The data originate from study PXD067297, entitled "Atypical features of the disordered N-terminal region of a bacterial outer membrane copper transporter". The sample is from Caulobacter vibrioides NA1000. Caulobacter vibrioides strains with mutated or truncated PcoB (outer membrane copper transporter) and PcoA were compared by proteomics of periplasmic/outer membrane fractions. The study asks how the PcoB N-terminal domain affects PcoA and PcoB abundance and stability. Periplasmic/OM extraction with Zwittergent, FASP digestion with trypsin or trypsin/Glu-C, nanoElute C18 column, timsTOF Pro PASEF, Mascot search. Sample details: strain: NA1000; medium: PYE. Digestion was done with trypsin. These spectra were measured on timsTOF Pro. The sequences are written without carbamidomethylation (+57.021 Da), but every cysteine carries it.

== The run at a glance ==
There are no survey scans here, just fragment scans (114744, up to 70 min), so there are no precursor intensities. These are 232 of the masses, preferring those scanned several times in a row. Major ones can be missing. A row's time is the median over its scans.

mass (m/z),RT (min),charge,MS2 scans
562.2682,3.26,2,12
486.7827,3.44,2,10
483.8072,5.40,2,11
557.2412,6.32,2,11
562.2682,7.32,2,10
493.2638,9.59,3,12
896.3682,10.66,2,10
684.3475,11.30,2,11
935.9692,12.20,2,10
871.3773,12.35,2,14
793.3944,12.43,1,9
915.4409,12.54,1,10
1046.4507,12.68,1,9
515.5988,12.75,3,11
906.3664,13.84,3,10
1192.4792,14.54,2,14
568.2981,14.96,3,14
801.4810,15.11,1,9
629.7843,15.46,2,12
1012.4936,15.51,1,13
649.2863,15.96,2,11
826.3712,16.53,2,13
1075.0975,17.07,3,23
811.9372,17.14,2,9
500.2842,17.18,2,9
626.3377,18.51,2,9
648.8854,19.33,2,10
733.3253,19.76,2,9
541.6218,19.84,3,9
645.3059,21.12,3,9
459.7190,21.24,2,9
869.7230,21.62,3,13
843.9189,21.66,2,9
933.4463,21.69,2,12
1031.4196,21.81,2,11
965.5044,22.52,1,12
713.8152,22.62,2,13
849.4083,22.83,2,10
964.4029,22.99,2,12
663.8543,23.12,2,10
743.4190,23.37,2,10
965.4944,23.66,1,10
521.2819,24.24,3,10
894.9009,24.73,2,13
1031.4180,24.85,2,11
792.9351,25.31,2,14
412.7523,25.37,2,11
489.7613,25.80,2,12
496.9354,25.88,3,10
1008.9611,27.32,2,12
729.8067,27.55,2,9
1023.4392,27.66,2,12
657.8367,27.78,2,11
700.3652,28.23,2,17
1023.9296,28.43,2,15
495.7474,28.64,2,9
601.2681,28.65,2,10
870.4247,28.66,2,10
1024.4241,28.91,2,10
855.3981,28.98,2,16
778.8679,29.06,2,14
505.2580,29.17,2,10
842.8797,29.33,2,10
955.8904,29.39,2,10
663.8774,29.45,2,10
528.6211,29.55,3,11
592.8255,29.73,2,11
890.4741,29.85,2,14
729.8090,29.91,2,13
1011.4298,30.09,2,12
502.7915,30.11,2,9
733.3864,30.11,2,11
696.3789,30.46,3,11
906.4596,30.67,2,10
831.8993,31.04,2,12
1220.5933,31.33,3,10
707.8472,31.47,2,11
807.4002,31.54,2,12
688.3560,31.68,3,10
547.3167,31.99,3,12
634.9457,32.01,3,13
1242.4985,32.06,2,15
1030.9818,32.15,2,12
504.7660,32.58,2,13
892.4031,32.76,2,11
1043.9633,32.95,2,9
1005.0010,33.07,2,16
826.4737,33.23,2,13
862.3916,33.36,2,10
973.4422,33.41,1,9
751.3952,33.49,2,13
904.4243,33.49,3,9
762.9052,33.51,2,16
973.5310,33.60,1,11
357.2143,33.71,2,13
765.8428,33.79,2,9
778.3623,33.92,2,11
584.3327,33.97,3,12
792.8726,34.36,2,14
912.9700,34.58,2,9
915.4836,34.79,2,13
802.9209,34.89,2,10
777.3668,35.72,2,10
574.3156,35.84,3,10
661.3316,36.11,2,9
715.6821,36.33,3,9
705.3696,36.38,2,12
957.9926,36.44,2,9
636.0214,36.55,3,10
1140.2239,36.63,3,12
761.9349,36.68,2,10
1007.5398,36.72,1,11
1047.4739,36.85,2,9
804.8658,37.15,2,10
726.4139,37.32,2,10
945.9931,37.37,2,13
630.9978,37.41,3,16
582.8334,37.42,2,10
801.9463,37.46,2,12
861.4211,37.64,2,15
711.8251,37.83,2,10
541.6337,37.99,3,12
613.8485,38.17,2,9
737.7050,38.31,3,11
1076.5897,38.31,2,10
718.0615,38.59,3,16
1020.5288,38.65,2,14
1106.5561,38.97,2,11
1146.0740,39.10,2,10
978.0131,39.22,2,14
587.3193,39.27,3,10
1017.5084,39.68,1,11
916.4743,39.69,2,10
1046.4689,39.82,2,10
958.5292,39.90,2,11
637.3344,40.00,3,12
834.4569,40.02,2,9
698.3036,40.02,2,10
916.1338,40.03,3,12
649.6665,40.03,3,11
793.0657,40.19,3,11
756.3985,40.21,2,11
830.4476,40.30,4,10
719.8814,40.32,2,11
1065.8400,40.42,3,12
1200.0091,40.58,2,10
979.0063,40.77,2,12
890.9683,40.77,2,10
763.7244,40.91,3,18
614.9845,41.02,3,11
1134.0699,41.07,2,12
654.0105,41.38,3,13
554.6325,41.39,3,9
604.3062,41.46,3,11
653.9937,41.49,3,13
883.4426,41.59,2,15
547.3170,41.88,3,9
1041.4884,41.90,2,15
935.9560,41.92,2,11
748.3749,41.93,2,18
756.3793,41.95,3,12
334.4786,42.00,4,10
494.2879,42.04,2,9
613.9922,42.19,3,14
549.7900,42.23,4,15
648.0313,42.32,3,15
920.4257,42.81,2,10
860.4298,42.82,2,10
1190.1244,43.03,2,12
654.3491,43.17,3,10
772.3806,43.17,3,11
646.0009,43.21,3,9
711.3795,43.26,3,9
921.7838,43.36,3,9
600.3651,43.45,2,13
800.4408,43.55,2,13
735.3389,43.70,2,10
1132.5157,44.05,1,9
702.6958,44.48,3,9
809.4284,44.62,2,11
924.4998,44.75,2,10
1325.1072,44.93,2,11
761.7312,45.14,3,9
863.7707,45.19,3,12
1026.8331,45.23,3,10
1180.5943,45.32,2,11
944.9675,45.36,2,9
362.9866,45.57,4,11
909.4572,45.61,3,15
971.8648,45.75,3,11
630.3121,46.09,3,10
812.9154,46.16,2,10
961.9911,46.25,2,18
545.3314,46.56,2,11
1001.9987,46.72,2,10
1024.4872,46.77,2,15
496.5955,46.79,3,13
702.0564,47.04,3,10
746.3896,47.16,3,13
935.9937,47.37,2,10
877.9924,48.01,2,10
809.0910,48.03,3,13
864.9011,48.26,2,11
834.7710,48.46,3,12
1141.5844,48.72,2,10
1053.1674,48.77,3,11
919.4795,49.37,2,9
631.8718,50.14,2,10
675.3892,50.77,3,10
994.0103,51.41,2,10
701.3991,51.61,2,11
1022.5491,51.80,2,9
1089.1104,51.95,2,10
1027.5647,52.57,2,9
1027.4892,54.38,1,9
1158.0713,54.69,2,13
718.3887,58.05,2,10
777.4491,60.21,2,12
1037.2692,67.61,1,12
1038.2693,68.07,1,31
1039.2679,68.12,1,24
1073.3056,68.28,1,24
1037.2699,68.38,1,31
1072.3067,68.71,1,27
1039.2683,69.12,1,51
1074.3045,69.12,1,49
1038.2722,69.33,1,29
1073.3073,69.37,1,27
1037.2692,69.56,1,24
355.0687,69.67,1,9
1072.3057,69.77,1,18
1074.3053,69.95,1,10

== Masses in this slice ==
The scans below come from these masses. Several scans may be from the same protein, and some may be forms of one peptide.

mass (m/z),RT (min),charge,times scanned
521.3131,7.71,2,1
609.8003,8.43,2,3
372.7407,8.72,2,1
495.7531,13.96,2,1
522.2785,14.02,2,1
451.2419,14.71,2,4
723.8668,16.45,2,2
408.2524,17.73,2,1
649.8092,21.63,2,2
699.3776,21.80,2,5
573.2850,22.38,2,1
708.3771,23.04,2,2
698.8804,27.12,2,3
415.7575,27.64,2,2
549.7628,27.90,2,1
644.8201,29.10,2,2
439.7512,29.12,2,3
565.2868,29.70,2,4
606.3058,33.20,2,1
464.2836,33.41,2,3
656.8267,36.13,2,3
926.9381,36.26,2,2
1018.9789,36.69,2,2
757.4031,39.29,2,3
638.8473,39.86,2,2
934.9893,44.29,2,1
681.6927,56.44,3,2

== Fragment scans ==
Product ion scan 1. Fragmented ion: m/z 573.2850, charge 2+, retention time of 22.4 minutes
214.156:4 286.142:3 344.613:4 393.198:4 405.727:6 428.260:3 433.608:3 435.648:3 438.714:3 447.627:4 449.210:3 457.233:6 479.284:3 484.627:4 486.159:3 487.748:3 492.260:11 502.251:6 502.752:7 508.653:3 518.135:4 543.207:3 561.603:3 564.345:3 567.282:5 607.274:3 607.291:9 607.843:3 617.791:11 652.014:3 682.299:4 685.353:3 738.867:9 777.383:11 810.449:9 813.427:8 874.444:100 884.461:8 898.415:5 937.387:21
ID: AAEPGLDVM[Oxidation]AR
Chance of being right: 99%
Competing matches: none in contention
Assignments: 393.20 = y3, 492.26 = y4, 607.29 = y5, 777.38 = y7, 874.44 = y8, 502.25 = y9++, 428.26 = y4-CH4SO, 810.45 = y8-CH4SO, 286.14 = int. GLD, 502.75 = y9++ M+1

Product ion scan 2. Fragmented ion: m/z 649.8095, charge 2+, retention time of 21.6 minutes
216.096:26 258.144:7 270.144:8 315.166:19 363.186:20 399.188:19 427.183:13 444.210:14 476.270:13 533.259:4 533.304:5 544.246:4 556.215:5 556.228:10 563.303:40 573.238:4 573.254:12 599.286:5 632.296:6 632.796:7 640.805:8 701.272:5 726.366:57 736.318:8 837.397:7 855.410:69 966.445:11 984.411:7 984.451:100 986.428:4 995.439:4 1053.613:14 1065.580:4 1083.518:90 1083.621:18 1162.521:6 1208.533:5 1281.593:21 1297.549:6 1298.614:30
ID: TNVEEYSISEK
Chance of being right: 99%
Competing matches: none in contention
Assignments: 363.19 = y3, 476.27 = y4, 563.30 = y5, 726.37 = y6, 855.41 = y7, 984.45 = y8, 1083.52 = y9, 599.29 = y10++, 216.10 = b2, 315.17 = b3, 444.21 = b4, 573.25 = b5, 736.32 = b6, 258.14 = y2-H2O, 837.40 = y7-H2O, 966.45 = y8-H2O, 533.26 = y9-H2O++, 427.18 = b4-NH3, 556.23 = b5-NH3, 640.81 = parent-H2O++, 1298.61 = parent

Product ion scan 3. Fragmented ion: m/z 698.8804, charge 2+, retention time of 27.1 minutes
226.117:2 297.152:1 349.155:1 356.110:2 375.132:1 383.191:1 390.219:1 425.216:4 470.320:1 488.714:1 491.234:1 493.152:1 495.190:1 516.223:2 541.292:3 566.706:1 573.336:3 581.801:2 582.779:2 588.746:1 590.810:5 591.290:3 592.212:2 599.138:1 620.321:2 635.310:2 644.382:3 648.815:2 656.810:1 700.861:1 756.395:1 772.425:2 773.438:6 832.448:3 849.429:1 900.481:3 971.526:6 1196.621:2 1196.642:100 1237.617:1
ID: TVPQAQQAVDLAR
Chance of being right: 99%
Competing matches: none in contention
Assignments: 573.34 = y5, 644.38 = y6, 772.43 = y7, 900.48 = y8, 971.53 = y9, 1196.64 = y11, 541.29 = y10-H2O++, 226.12 = int. PQ, 425.22 = int. PQAQ

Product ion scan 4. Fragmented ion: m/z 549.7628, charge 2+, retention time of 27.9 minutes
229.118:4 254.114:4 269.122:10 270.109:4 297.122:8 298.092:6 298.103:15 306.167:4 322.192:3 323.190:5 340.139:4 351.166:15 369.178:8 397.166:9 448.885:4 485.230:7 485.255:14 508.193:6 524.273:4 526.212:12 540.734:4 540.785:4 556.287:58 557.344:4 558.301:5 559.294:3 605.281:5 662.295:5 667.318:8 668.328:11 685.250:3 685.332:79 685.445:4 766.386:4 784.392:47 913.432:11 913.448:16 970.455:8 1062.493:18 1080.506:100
ID: QGEVEAYFR
Chance of being right: 99%
Competing matches: none in contention
Assignments: 322.19 = y2, 485.26 = y3, 556.29 = y4, 685.33 = y5, 784.39 = y6, 913.45 = y7, 970.46 = y8, 667.32 = y5-H2O, 766.39 = y6-H2O, 297.12 = b3-H2O, 298.10 = b3-NH3, 397.17 = b4-NH3, 526.21 = b5-NH3, 229.12 = int. EV

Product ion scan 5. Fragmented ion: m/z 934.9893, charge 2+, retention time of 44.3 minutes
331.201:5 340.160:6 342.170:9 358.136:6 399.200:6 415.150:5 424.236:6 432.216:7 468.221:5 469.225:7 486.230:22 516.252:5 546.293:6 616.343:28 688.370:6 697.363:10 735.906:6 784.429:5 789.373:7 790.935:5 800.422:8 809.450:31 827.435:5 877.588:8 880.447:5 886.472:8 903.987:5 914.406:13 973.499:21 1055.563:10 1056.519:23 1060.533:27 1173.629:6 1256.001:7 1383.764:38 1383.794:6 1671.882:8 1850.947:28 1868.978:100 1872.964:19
ID: AQAQSPLISSAQAALDAAR
Chance of being right: 90%
Competing matches: none in contention
Assignments: 432.22 = y4, 616.34 = y6, 886.47 = y9, 973.50 = y10, 1060.53 = y11, 1173.63 = y12, 1383.76 = y14, 735.91 = y15++, 399.20 = b4, 486.23 = b5, 809.45 = b8, 790.94 = y16-H2O++, 468.22 = b5-H2O, 1868.98 = parent

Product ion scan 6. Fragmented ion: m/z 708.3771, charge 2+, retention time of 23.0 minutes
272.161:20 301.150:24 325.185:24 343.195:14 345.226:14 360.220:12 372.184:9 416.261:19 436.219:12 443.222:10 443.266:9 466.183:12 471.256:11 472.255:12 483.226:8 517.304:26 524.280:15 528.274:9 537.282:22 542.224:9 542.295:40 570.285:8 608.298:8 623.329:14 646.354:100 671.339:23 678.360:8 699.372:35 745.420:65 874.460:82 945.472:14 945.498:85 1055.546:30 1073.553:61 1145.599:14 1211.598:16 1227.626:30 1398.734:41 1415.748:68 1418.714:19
ID: VATAQAEVETAAVR
Chance of being right: 99%
Competing matches: none in contention
Assignments: 345.23 = y3, 416.26 = y4, 517.30 = y5, 646.35 = y6, 745.42 = y7, 874.46 = y8, 945.50 = y9, 1073.55 = y10, 537.28 = y10++, 623.33 = y12++, 272.16 = b3, 343.20 = b4, 471.26 = b5, 542.30 = b6, 671.34 = b7, 1055.55 = y10-H2O, 528.27 = y10-H2O++, 1227.63 = y12-H2O, 325.19 = b4-H2O, 524.28 = b6-H2O, 699.37 = parent-H2O++, 1415.75 = parent, 301.15 = int. TAQ

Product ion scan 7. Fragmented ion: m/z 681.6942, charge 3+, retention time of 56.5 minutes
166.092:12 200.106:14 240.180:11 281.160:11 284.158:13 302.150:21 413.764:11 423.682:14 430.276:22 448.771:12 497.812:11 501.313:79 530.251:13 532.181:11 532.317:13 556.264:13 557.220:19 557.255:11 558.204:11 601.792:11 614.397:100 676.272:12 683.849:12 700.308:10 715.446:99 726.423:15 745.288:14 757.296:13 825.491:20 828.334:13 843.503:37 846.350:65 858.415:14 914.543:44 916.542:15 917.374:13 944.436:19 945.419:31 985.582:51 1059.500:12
ID: TASDEAEAAVLAAQTLALAAR
Chance of being right: 90%
Competing matches: none in contention
Assignments: 430.28 = y4, 501.31 = y5, 614.40 = y6, 715.45 = y7, 843.50 = y8, 914.54 = y9, 985.58 = y10, 846.35 = b9, 945.42 = b10, 825.49 = y8-H2O, 448.77 = y9-H2O++, 726.42 = y15-NH3++, 557.22 = b6-H2O, 757.30 = b8-H2O, 828.33 = b9-H2O

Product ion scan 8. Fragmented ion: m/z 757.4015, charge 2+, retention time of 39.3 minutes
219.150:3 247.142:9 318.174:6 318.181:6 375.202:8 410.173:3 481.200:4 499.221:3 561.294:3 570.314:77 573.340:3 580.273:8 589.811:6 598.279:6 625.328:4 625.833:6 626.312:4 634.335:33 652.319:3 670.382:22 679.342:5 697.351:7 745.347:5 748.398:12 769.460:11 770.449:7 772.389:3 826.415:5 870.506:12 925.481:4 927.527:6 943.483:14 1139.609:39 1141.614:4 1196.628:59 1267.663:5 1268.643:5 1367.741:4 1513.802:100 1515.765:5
ID: FVAGPDGTVVPDLAR
Chance of being right: 99%
Competing matches: none in contention
Assignments: 670.38 = y6, 769.46 = y7, 870.51 = y8, 927.53 = y9, 1139.61 = y11, 570.31 = y11++, 1196.63 = y12, 1267.66 = y13, 634.34 = y13++, 247.14 = b2, 318.18 = b3, 375.20 = b4, 745.35 = b8, 943.48 = b10, 1268.64 = b13, 561.29 = y11-H2O++, 589.81 = y12-H2O++, 625.33 = y13-H2O++, 625.83 = y13-NH3++, 826.42 = b9-H2O, 925.48 = b10-H2O, 219.15 = a2, 748.40 = parent-H2O++, 1513.80 = parent

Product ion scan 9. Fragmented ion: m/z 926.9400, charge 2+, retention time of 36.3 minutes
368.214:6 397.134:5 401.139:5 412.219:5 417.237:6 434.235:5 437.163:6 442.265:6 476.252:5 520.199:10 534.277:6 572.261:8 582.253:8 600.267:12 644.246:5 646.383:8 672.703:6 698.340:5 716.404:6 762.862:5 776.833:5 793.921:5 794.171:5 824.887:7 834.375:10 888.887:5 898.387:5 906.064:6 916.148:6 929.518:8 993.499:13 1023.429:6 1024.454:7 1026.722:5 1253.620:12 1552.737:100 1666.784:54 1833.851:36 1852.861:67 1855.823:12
ID: SVNPDSPYYNADLLER
Chance of being right: 90%
Competing matches: none in contention
Assignments: 716.40 = y6, 993.50 = y8, 1253.62 = y10, 1552.74 = y13, 1666.78 = y14, 600.27 = b6, 1023.43 = b9, 824.89 = y14-H2O++, 582.25 = b6-H2O

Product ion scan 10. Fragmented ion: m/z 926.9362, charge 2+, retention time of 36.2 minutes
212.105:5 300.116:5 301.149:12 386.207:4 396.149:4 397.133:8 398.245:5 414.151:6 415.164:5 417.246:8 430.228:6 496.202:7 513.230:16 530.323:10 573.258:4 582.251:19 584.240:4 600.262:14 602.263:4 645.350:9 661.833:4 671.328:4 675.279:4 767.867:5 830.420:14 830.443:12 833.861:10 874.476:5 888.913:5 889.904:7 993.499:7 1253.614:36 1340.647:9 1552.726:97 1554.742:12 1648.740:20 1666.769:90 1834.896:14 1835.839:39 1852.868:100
The same precursor as scan 9 and at about the same time. Shared peaks include scan 9's b6, y8, y10, y13 and y14.
ID: SVNPDSPYYNADLLER
Chance of being right: 99%
Competing matches: none in contention
Assignments: 417.25 = y3, 645.35 = y5, 830.44 = y7, 993.50 = y8, 1253.61 = y10, 1340.65 = y11, 1552.73 = y13, 1666.77 = y14, 301.15 = b3, 513.23 = b5, 600.26 = b6, 767.87 = y13-H2O++, 496.20 = b5-NH3, 582.25 = b6-H2O, 1852.87 = parent

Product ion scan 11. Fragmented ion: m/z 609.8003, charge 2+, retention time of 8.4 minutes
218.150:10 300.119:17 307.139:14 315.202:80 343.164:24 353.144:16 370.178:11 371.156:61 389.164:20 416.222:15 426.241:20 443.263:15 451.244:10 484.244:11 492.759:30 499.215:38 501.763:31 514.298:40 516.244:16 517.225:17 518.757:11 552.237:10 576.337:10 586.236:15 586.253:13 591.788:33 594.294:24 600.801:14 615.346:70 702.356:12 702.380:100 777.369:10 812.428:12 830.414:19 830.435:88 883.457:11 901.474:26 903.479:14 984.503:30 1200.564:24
ID: TGAETGSHFRR
Chance of being right: 30%
Competing matches: anything else, probability 70%
Assignments: 615.35 = y4, 702.38 = y5, 517.23 = b6, 371.16 = b8++, 499.22 = b6-H2O, 586.25 = b7-H2O, 600.80 = parent-H2O++

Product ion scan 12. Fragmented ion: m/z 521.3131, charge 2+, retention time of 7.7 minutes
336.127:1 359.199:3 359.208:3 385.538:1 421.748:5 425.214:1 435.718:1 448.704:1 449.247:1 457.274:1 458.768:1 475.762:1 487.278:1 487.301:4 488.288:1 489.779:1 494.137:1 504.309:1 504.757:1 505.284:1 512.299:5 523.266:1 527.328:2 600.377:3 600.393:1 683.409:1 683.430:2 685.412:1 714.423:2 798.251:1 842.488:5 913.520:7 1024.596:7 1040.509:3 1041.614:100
ID: KAGANLKPSR
Chance of being right: 99%
Competing matches: none in contention
Assignments: 359.21 = y3, 487.30 = y4, 600.38 = y5, 714.42 = y6, 842.49 = y8, 421.75 = y8++, 913.52 = y9, 683.43 = b7, 425.21 = b5-NH3, 512.30 = parent-H2O++, 1041.61 = parent

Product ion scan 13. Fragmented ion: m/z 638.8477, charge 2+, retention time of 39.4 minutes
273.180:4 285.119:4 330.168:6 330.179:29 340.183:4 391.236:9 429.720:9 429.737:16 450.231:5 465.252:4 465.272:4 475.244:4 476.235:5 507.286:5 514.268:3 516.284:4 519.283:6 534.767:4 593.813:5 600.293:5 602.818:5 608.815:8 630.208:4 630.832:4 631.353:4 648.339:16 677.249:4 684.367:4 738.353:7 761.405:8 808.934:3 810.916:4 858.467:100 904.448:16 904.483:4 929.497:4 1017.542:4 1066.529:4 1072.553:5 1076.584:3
ID: LSFAPIESVSAR
Chance of being right: 99%
Competing matches: none in contention
Assignments: 519.28 = y5, 648.34 = y6, 761.41 = y7, 858.47 = y8, 429.74 = y8++, 929.50 = y9, 465.25 = y9++, 1076.58 = y10, 516.28 = b5, 330.18 = b3-H2O, 330.17 = int. IES, 340.18 = int. PIE

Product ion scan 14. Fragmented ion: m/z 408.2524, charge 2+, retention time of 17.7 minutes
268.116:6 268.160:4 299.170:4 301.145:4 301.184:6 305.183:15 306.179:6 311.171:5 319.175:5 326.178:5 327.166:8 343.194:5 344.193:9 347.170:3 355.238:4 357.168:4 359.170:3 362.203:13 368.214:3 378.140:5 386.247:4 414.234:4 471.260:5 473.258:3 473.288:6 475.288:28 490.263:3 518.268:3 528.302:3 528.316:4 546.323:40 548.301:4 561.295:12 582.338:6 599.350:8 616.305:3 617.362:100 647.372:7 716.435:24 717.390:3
ID: VVAALGTGK
Chance of being right: 99%
Competing matches: none in contention
Assignments: 305.18 = y3, 362.20 = y4, 475.29 = y5, 546.32 = y6, 617.36 = y7, 716.44 = y8, 344.19 = y4-H2O, 528.32 = y6-H2O, 599.35 = y7-H2O

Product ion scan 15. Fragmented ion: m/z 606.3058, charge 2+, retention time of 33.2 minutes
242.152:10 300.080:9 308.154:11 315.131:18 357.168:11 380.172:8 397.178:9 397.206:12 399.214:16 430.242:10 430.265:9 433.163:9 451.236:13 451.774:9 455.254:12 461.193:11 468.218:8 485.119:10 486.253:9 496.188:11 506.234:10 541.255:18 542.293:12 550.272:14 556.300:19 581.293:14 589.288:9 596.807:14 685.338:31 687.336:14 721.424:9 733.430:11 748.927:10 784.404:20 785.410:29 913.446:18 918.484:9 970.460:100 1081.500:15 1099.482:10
Compared with scan 4, this peptide measures about 113.09 Da heavier. Shared peaks include that scan's y4, y5, y6, y7 and y8.
ID: LQGEVEAYFR
Chance of being right: 90%
Competing matches: none in contention
Assignments: 556.30 = y4, 685.34 = y5, 784.40 = y6, 913.45 = y7, 970.46 = y8, 242.15 = b2, 468.22 = y3-NH3, 1081.50 = y9-NH3, 541.26 = y9-NH3++, 315.13 = int. QGE

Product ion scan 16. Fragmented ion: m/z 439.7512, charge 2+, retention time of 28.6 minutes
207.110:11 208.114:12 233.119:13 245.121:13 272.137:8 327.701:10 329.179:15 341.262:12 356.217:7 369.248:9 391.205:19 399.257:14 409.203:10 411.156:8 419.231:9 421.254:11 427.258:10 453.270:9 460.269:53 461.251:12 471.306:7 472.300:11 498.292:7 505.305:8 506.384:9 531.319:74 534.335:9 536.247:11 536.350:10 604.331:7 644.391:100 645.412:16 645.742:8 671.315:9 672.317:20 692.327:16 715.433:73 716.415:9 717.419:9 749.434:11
ID: YALALEAK
Chance of being right: 95%
Competing matches: none in contention
Assignments: 460.27 = y4, 531.32 = y5, 644.39 = y6, 715.43 = y7, 419.23 = b4, 329.18 = y3-H2O, 207.11 = a2, 369.25 = int. ALAL

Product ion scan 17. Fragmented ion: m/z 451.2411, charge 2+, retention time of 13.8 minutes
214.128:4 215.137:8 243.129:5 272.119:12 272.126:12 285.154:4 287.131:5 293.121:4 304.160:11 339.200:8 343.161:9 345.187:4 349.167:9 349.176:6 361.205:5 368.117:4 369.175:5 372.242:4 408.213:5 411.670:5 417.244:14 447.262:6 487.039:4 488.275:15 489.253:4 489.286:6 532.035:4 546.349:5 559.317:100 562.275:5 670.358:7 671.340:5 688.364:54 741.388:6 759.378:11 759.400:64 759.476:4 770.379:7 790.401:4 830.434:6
ID: AAAEAAIER
Chance of being right: 99%
Competing matches: none in contention
Assignments: 304.16 = y2, 417.24 = y3, 488.28 = y4, 559.32 = y5, 688.36 = y6, 759.40 = y7, 830.43 = y8, 343.16 = b4, 287.13 = y2-NH3, 670.36 = y6-H2O, 671.34 = y6-NH3, 741.39 = y7-H2O

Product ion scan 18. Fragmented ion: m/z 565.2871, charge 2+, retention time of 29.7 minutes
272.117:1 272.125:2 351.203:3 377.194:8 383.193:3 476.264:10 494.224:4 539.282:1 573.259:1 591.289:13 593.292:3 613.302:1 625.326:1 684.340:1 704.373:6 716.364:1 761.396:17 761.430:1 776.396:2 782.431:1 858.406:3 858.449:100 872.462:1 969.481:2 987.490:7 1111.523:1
Compared with scan 1, the neutral mass is about 16.00 Da lighter. Moved by the same mass: scan 1's y3 to 377.19, y4 to 476.26, y5 to 591.29, y7 to 761.40, y8 to 858.45.
ID: AAEPGLDVMAR
Chance of being right: 99%
Competing matches: none in contention
Assignments: 377.19 = y3, 476.26 = y4, 591.29 = y5, 704.37 = y6, 761.40 = y7, 858.45 = y8, 987.49 = y9, 272.13 = b3, 539.28 = b6, 969.48 = y9-H2O, 383.19 = int. PGLD, 613.30 = int. PGLDVM

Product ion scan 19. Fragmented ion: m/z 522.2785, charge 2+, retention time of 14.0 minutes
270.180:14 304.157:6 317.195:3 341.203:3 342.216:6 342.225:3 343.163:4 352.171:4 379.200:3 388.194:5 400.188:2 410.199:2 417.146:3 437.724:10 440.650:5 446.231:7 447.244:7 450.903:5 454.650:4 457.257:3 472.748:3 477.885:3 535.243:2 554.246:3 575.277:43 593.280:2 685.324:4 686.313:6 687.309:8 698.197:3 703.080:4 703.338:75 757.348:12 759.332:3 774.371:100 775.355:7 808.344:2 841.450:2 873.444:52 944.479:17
ID: VAVAQEAAER
Chance of being right: 99%
Competing matches: none in contention
Assignments: 304.16 = y2, 446.23 = y4, 575.28 = y5, 703.34 = y6, 352.17 = y6++, 774.37 = y7, 873.44 = y8, 944.48 = y9, 472.75 = y9++, 270.18 = b3, 685.32 = y6-H2O, 686.31 = y6-NH3, 343.16 = y6-H2O++, 757.35 = y7-NH3

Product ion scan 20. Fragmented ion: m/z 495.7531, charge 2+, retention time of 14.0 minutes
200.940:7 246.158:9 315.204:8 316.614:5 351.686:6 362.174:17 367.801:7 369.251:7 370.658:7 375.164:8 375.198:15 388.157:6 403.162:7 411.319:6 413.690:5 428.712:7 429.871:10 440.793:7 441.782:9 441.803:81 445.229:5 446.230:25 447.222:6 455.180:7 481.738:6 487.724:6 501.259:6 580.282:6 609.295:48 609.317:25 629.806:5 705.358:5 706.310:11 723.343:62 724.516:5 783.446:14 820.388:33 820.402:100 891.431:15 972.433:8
ID: unidentified

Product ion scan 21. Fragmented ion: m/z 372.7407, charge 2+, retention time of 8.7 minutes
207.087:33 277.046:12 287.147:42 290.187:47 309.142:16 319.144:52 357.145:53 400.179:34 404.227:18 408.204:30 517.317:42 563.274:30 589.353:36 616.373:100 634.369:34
ID: KVLSAAR
Chance of being right: 98%
Competing matches: none in contention
Assignments: 404.23 = y4, 517.32 = y5, 616.37 = y6

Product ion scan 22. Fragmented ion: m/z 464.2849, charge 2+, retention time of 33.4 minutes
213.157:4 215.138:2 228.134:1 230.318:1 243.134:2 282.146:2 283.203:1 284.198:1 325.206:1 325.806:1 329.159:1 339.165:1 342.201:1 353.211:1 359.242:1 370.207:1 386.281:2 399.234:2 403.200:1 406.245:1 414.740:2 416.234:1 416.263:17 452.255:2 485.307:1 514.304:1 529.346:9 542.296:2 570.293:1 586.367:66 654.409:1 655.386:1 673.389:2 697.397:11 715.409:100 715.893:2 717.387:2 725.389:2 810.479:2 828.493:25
ID: VLEGLGLAR
Chance of being right: 99%
Competing matches: none in contention
Assignments: 359.24 = y3, 416.26 = y4, 529.35 = y5, 586.37 = y6, 715.41 = y7, 828.49 = y8, 213.16 = b2, 342.20 = b3, 399.23 = y4-NH3, 697.40 = y7-H2O, 810.48 = y8-H2O, 215.14 = int. LE-CO, 228.13 = int. GLG, 243.13 = int. LE, 284.20 = int. LGL

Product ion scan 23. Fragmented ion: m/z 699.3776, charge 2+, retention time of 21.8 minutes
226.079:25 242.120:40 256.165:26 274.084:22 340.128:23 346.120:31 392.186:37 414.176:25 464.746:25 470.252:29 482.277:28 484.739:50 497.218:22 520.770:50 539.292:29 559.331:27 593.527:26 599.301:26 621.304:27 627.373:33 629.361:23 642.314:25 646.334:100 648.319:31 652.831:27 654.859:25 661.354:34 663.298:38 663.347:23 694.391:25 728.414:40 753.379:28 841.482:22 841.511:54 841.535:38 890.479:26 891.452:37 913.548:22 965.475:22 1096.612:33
ID: unidentified

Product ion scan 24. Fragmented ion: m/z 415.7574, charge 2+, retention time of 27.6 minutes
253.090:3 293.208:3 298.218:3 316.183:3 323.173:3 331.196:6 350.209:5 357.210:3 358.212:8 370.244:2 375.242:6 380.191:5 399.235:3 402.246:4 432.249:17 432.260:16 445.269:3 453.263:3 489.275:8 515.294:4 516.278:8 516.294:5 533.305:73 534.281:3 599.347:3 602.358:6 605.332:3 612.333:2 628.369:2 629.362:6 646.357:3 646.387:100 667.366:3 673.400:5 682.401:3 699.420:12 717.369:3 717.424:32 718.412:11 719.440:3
ID: LALTGSIR
Chance of being right: 99%
Competing matches: none in contention
Assignments: 375.24 = y3, 432.26 = y4, 533.31 = y5, 646.39 = y6, 717.42 = y7, 298.22 = b3, 358.21 = y3-NH3, 515.29 = y5-H2O, 516.28 = y5-NH3, 628.37 = y6-H2O, 629.36 = y6-NH3, 699.42 = y7-H2O, 350.21 = y7-H2O++

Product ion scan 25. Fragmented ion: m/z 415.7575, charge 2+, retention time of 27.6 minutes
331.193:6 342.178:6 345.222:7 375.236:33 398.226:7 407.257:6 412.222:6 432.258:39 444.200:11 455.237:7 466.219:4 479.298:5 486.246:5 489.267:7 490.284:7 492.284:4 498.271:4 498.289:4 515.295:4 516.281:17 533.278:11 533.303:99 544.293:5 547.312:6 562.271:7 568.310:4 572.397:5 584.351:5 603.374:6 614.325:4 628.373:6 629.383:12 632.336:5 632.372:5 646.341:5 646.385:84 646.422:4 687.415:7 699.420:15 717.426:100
Same precursor as scan 24 and at about the same time. Recurring here: scan 24's y3, y4, y5, y6 and y7.
ID: LALTGSIR
Chance of being right: 99%
Competing matches: none in contention
Assignments: 375.24 = y3, 432.26 = y4, 533.30 = y5, 646.39 = y6, 717.43 = y7, 515.30 = y5-H2O, 516.28 = y5-NH3, 628.37 = y6-H2O, 699.42 = y7-H2O

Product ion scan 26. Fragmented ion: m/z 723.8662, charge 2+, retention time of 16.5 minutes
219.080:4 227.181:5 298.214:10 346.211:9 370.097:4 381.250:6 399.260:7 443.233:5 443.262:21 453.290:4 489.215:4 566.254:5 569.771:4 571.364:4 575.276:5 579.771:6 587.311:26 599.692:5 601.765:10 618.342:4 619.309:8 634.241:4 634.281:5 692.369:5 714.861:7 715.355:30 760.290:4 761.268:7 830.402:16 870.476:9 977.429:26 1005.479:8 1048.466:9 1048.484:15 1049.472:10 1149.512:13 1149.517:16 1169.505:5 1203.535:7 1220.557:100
ID: LIATAM[Oxidation]NEGSPQAK
Chance of being right: 99%
Competing matches: none in contention
Assignments: 346.21 = y3, 443.26 = y4, 587.31 = y6, 830.40 = y8, 977.43 = y9, 489.22 = y9++, 1048.47 = y10, 1149.52 = y11, 1220.56 = y12, 298.21 = b3, 399.26 = b4, 566.25 = y11-H2O++, 1203.54 = y12-NH3, 601.77 = y12-H2O++, 381.25 = b4-H2O, 714.86 = parent-H2O++, 715.36 = parent-NH3++, 219.08 = int. AM[Oxidation], 1049.47 = y10 M+1

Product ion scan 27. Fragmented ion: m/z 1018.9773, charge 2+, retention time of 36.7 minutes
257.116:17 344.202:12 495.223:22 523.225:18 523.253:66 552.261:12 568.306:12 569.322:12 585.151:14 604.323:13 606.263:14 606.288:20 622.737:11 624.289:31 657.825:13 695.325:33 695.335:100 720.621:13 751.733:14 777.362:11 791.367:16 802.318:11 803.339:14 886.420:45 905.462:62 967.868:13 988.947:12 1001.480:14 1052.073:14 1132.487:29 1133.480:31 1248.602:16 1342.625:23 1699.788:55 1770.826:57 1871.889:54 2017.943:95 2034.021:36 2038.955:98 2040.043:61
ID: AVAYDRDPEDPIATGQATF
Chance of being right: 90%
Competing matches: none in contention
Assignments: 523.25 = y5, 695.34 = y7, 791.37 = b7, 1132.49 = b10, 1342.63 = b12, 1699.79 = b16, 1770.83 = b17, 1871.89 = b18, 606.29 = y6-H2O, 606.26 = b11-H2O++, 777.36 = b15-H2O++, 568.31 = int. PIATGQ, 1133.48 = b10 M+1

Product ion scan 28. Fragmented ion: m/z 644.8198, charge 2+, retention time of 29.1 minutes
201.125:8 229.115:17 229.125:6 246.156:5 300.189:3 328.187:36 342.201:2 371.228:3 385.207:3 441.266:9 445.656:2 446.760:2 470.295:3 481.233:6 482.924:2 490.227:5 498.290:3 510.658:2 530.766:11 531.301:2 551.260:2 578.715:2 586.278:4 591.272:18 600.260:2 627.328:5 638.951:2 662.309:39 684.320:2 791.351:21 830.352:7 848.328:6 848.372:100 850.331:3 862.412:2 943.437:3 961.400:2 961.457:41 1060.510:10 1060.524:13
ID: DIVLGEATDEAR
Chance of being right: 99%
Competing matches: none in contention
Assignments: 246.16 = y2, 490.23 = y4, 591.27 = y5, 662.31 = y6, 791.35 = y7, 848.37 = y8, 961.46 = y9, 481.23 = y9++, 1060.52 = y10, 530.77 = y10++, 229.12 = b2, 328.19 = b3, 441.27 = b4, 498.29 = b5, 627.33 = b6, 943.44 = y9-H2O, 201.13 = a2, 300.19 = a3, 470.30 = a5

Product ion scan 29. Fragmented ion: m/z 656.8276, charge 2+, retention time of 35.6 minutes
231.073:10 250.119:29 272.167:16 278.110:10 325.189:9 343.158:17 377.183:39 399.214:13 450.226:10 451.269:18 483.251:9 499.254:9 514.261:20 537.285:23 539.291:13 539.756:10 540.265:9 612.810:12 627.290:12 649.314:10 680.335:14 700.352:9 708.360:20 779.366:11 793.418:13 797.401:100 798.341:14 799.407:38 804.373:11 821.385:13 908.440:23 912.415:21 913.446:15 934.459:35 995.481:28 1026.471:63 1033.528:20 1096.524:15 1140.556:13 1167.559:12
ID: no peptide assigned
Some peaks fit a peptide that may have been co-isolated: FATSDLNDLYR/2 at m/z 657.82, with 451.27 = y3, 680.34 = y5, 793.42 = y6, 995.48 = y8, 1096.52 = y9, 1167.56 = y10

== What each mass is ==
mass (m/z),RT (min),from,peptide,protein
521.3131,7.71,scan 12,KAGANLKPSR,Thioesterase domain-containing protein (Q9A2C0)
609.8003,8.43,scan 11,TGAETGSHFRR (only a guess),"Thioesterase domain-containing protein (Q9A2C0), if the peptide is right"
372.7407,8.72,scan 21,KVLSAAR,"RNA-binding protein, YlxR family (A0A0H3C2L2)"
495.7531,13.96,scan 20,no label,-
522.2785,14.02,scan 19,VAVAQEAAER,Nickel-cobalt-cadmium resistance protein NccC (A0A0H3CA14)
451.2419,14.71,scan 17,AAAEAAIER,Nickel-cobalt-cadmium resistance protein NccC (A0A0H3CA14)
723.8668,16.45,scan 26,LIATAM[Oxidation]NEGSPQAK,Thioesterase domain-containing protein (Q9A2C0)
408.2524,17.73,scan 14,VVAALGTGK,"RNA-binding protein, YlxR family (A0A0H3C2L2)"
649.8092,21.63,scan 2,TNVEEYSISEK,Glutathione peroxidase (A0A0H3CBN3)
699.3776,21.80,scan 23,no label,-
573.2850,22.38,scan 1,AAEPGLDVM[Oxidation]AR,Thioesterase domain-containing protein (Q9A2C0)
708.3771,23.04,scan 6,VATAQAEVETAAVR,Nickel-cobalt-cadmium resistance protein NccC (A0A0H3CA14)
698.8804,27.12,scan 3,TVPQAQQAVDLAR,Nickel-cobalt-cadmium resistance protein NccC (A0A0H3CA14)
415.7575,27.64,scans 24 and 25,LALTGSIR,Nickel-cobalt-cadmium resistance protein NccC (A0A0H3CA14)
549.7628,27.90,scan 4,QGEVEAYFR,Glutathione peroxidase (A0A0H3CBN3)
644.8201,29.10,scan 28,DIVLGEATDEAR,"RNA-binding protein, YlxR family (A0A0H3C2L2)"
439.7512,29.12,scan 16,YALALEAK,Nickel-cobalt-cadmium resistance protein NccC (A0A0H3CA14)
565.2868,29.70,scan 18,AAEPGLDVMAR,Thioesterase domain-containing protein (Q9A2C0)
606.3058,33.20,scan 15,LQGEVEAYFR,Glutathione peroxidase (A0A0H3CBN3)
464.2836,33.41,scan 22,VLEGLGLAR,"RNA-binding protein, YlxR family (A0A0H3C2L2)"
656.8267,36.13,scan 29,no label,-
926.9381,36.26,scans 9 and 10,SVNPDSPYYNADLLER,Glutathione peroxidase (A0A0H3CBN3)
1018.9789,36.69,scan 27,AVAYDRDPEDPIATGQATF,Thioesterase domain-containing protein (Q9A2C0)
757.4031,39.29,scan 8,FVAGPDGTVVPDLAR,"RNA-binding protein, YlxR family (A0A0H3C2L2)"
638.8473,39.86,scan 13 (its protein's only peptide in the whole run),LSFAPIESVSAR,Uncharacterized protein (A0A0H3J406) (rests on one peptide)
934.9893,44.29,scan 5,AQAQSPLISSAQAALDAAR,Nickel-cobalt-cadmium resistance protein NccC (A0A0H3CA14)
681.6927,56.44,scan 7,TASDEAEAAVLAAQTLALAAR,Nickel-cobalt-cadmium resistance protein NccC (A0A0H3CA14)

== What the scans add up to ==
- Scans 1, 12, 18, 26 and 27: 4 peptides of Thioesterase domain-containing protein (CC_3645, Q9A2C0). These scans cover residues 30-43, 115-125, 140-158 and 167-176 of its 187 residues. Scan 11 may belong here too.
- Scans 2, 4, 9, 10 and 15: 4 peptides of Glutathione peroxidase (CCNA_02273, A0A0H3CBN3). These scans cover residues 10-25, 37-47 and 68-77 of its 82 residues.
- Scans 3, 5, 6, 7, 16, 17, 19, 24 and 25: 8 peptides of Nickel-cobalt-cadmium resistance protein NccC (CCNA_02806, A0A0H3CA14). These scans cover residues 40-58, 111-124, 140-147, 150-159, 186-206, 251-259, 319-326 and 349-361 of its 412 residues.
- Scans 8, 14, 21, 22 and 28: 5 peptides of RNA-binding protein, YlxR family (CCNA_00042, A0A0H3C2L2). These scans cover residues 19-30, 34-48, 99-107, 119-127 and 144-150 of its 216 residues.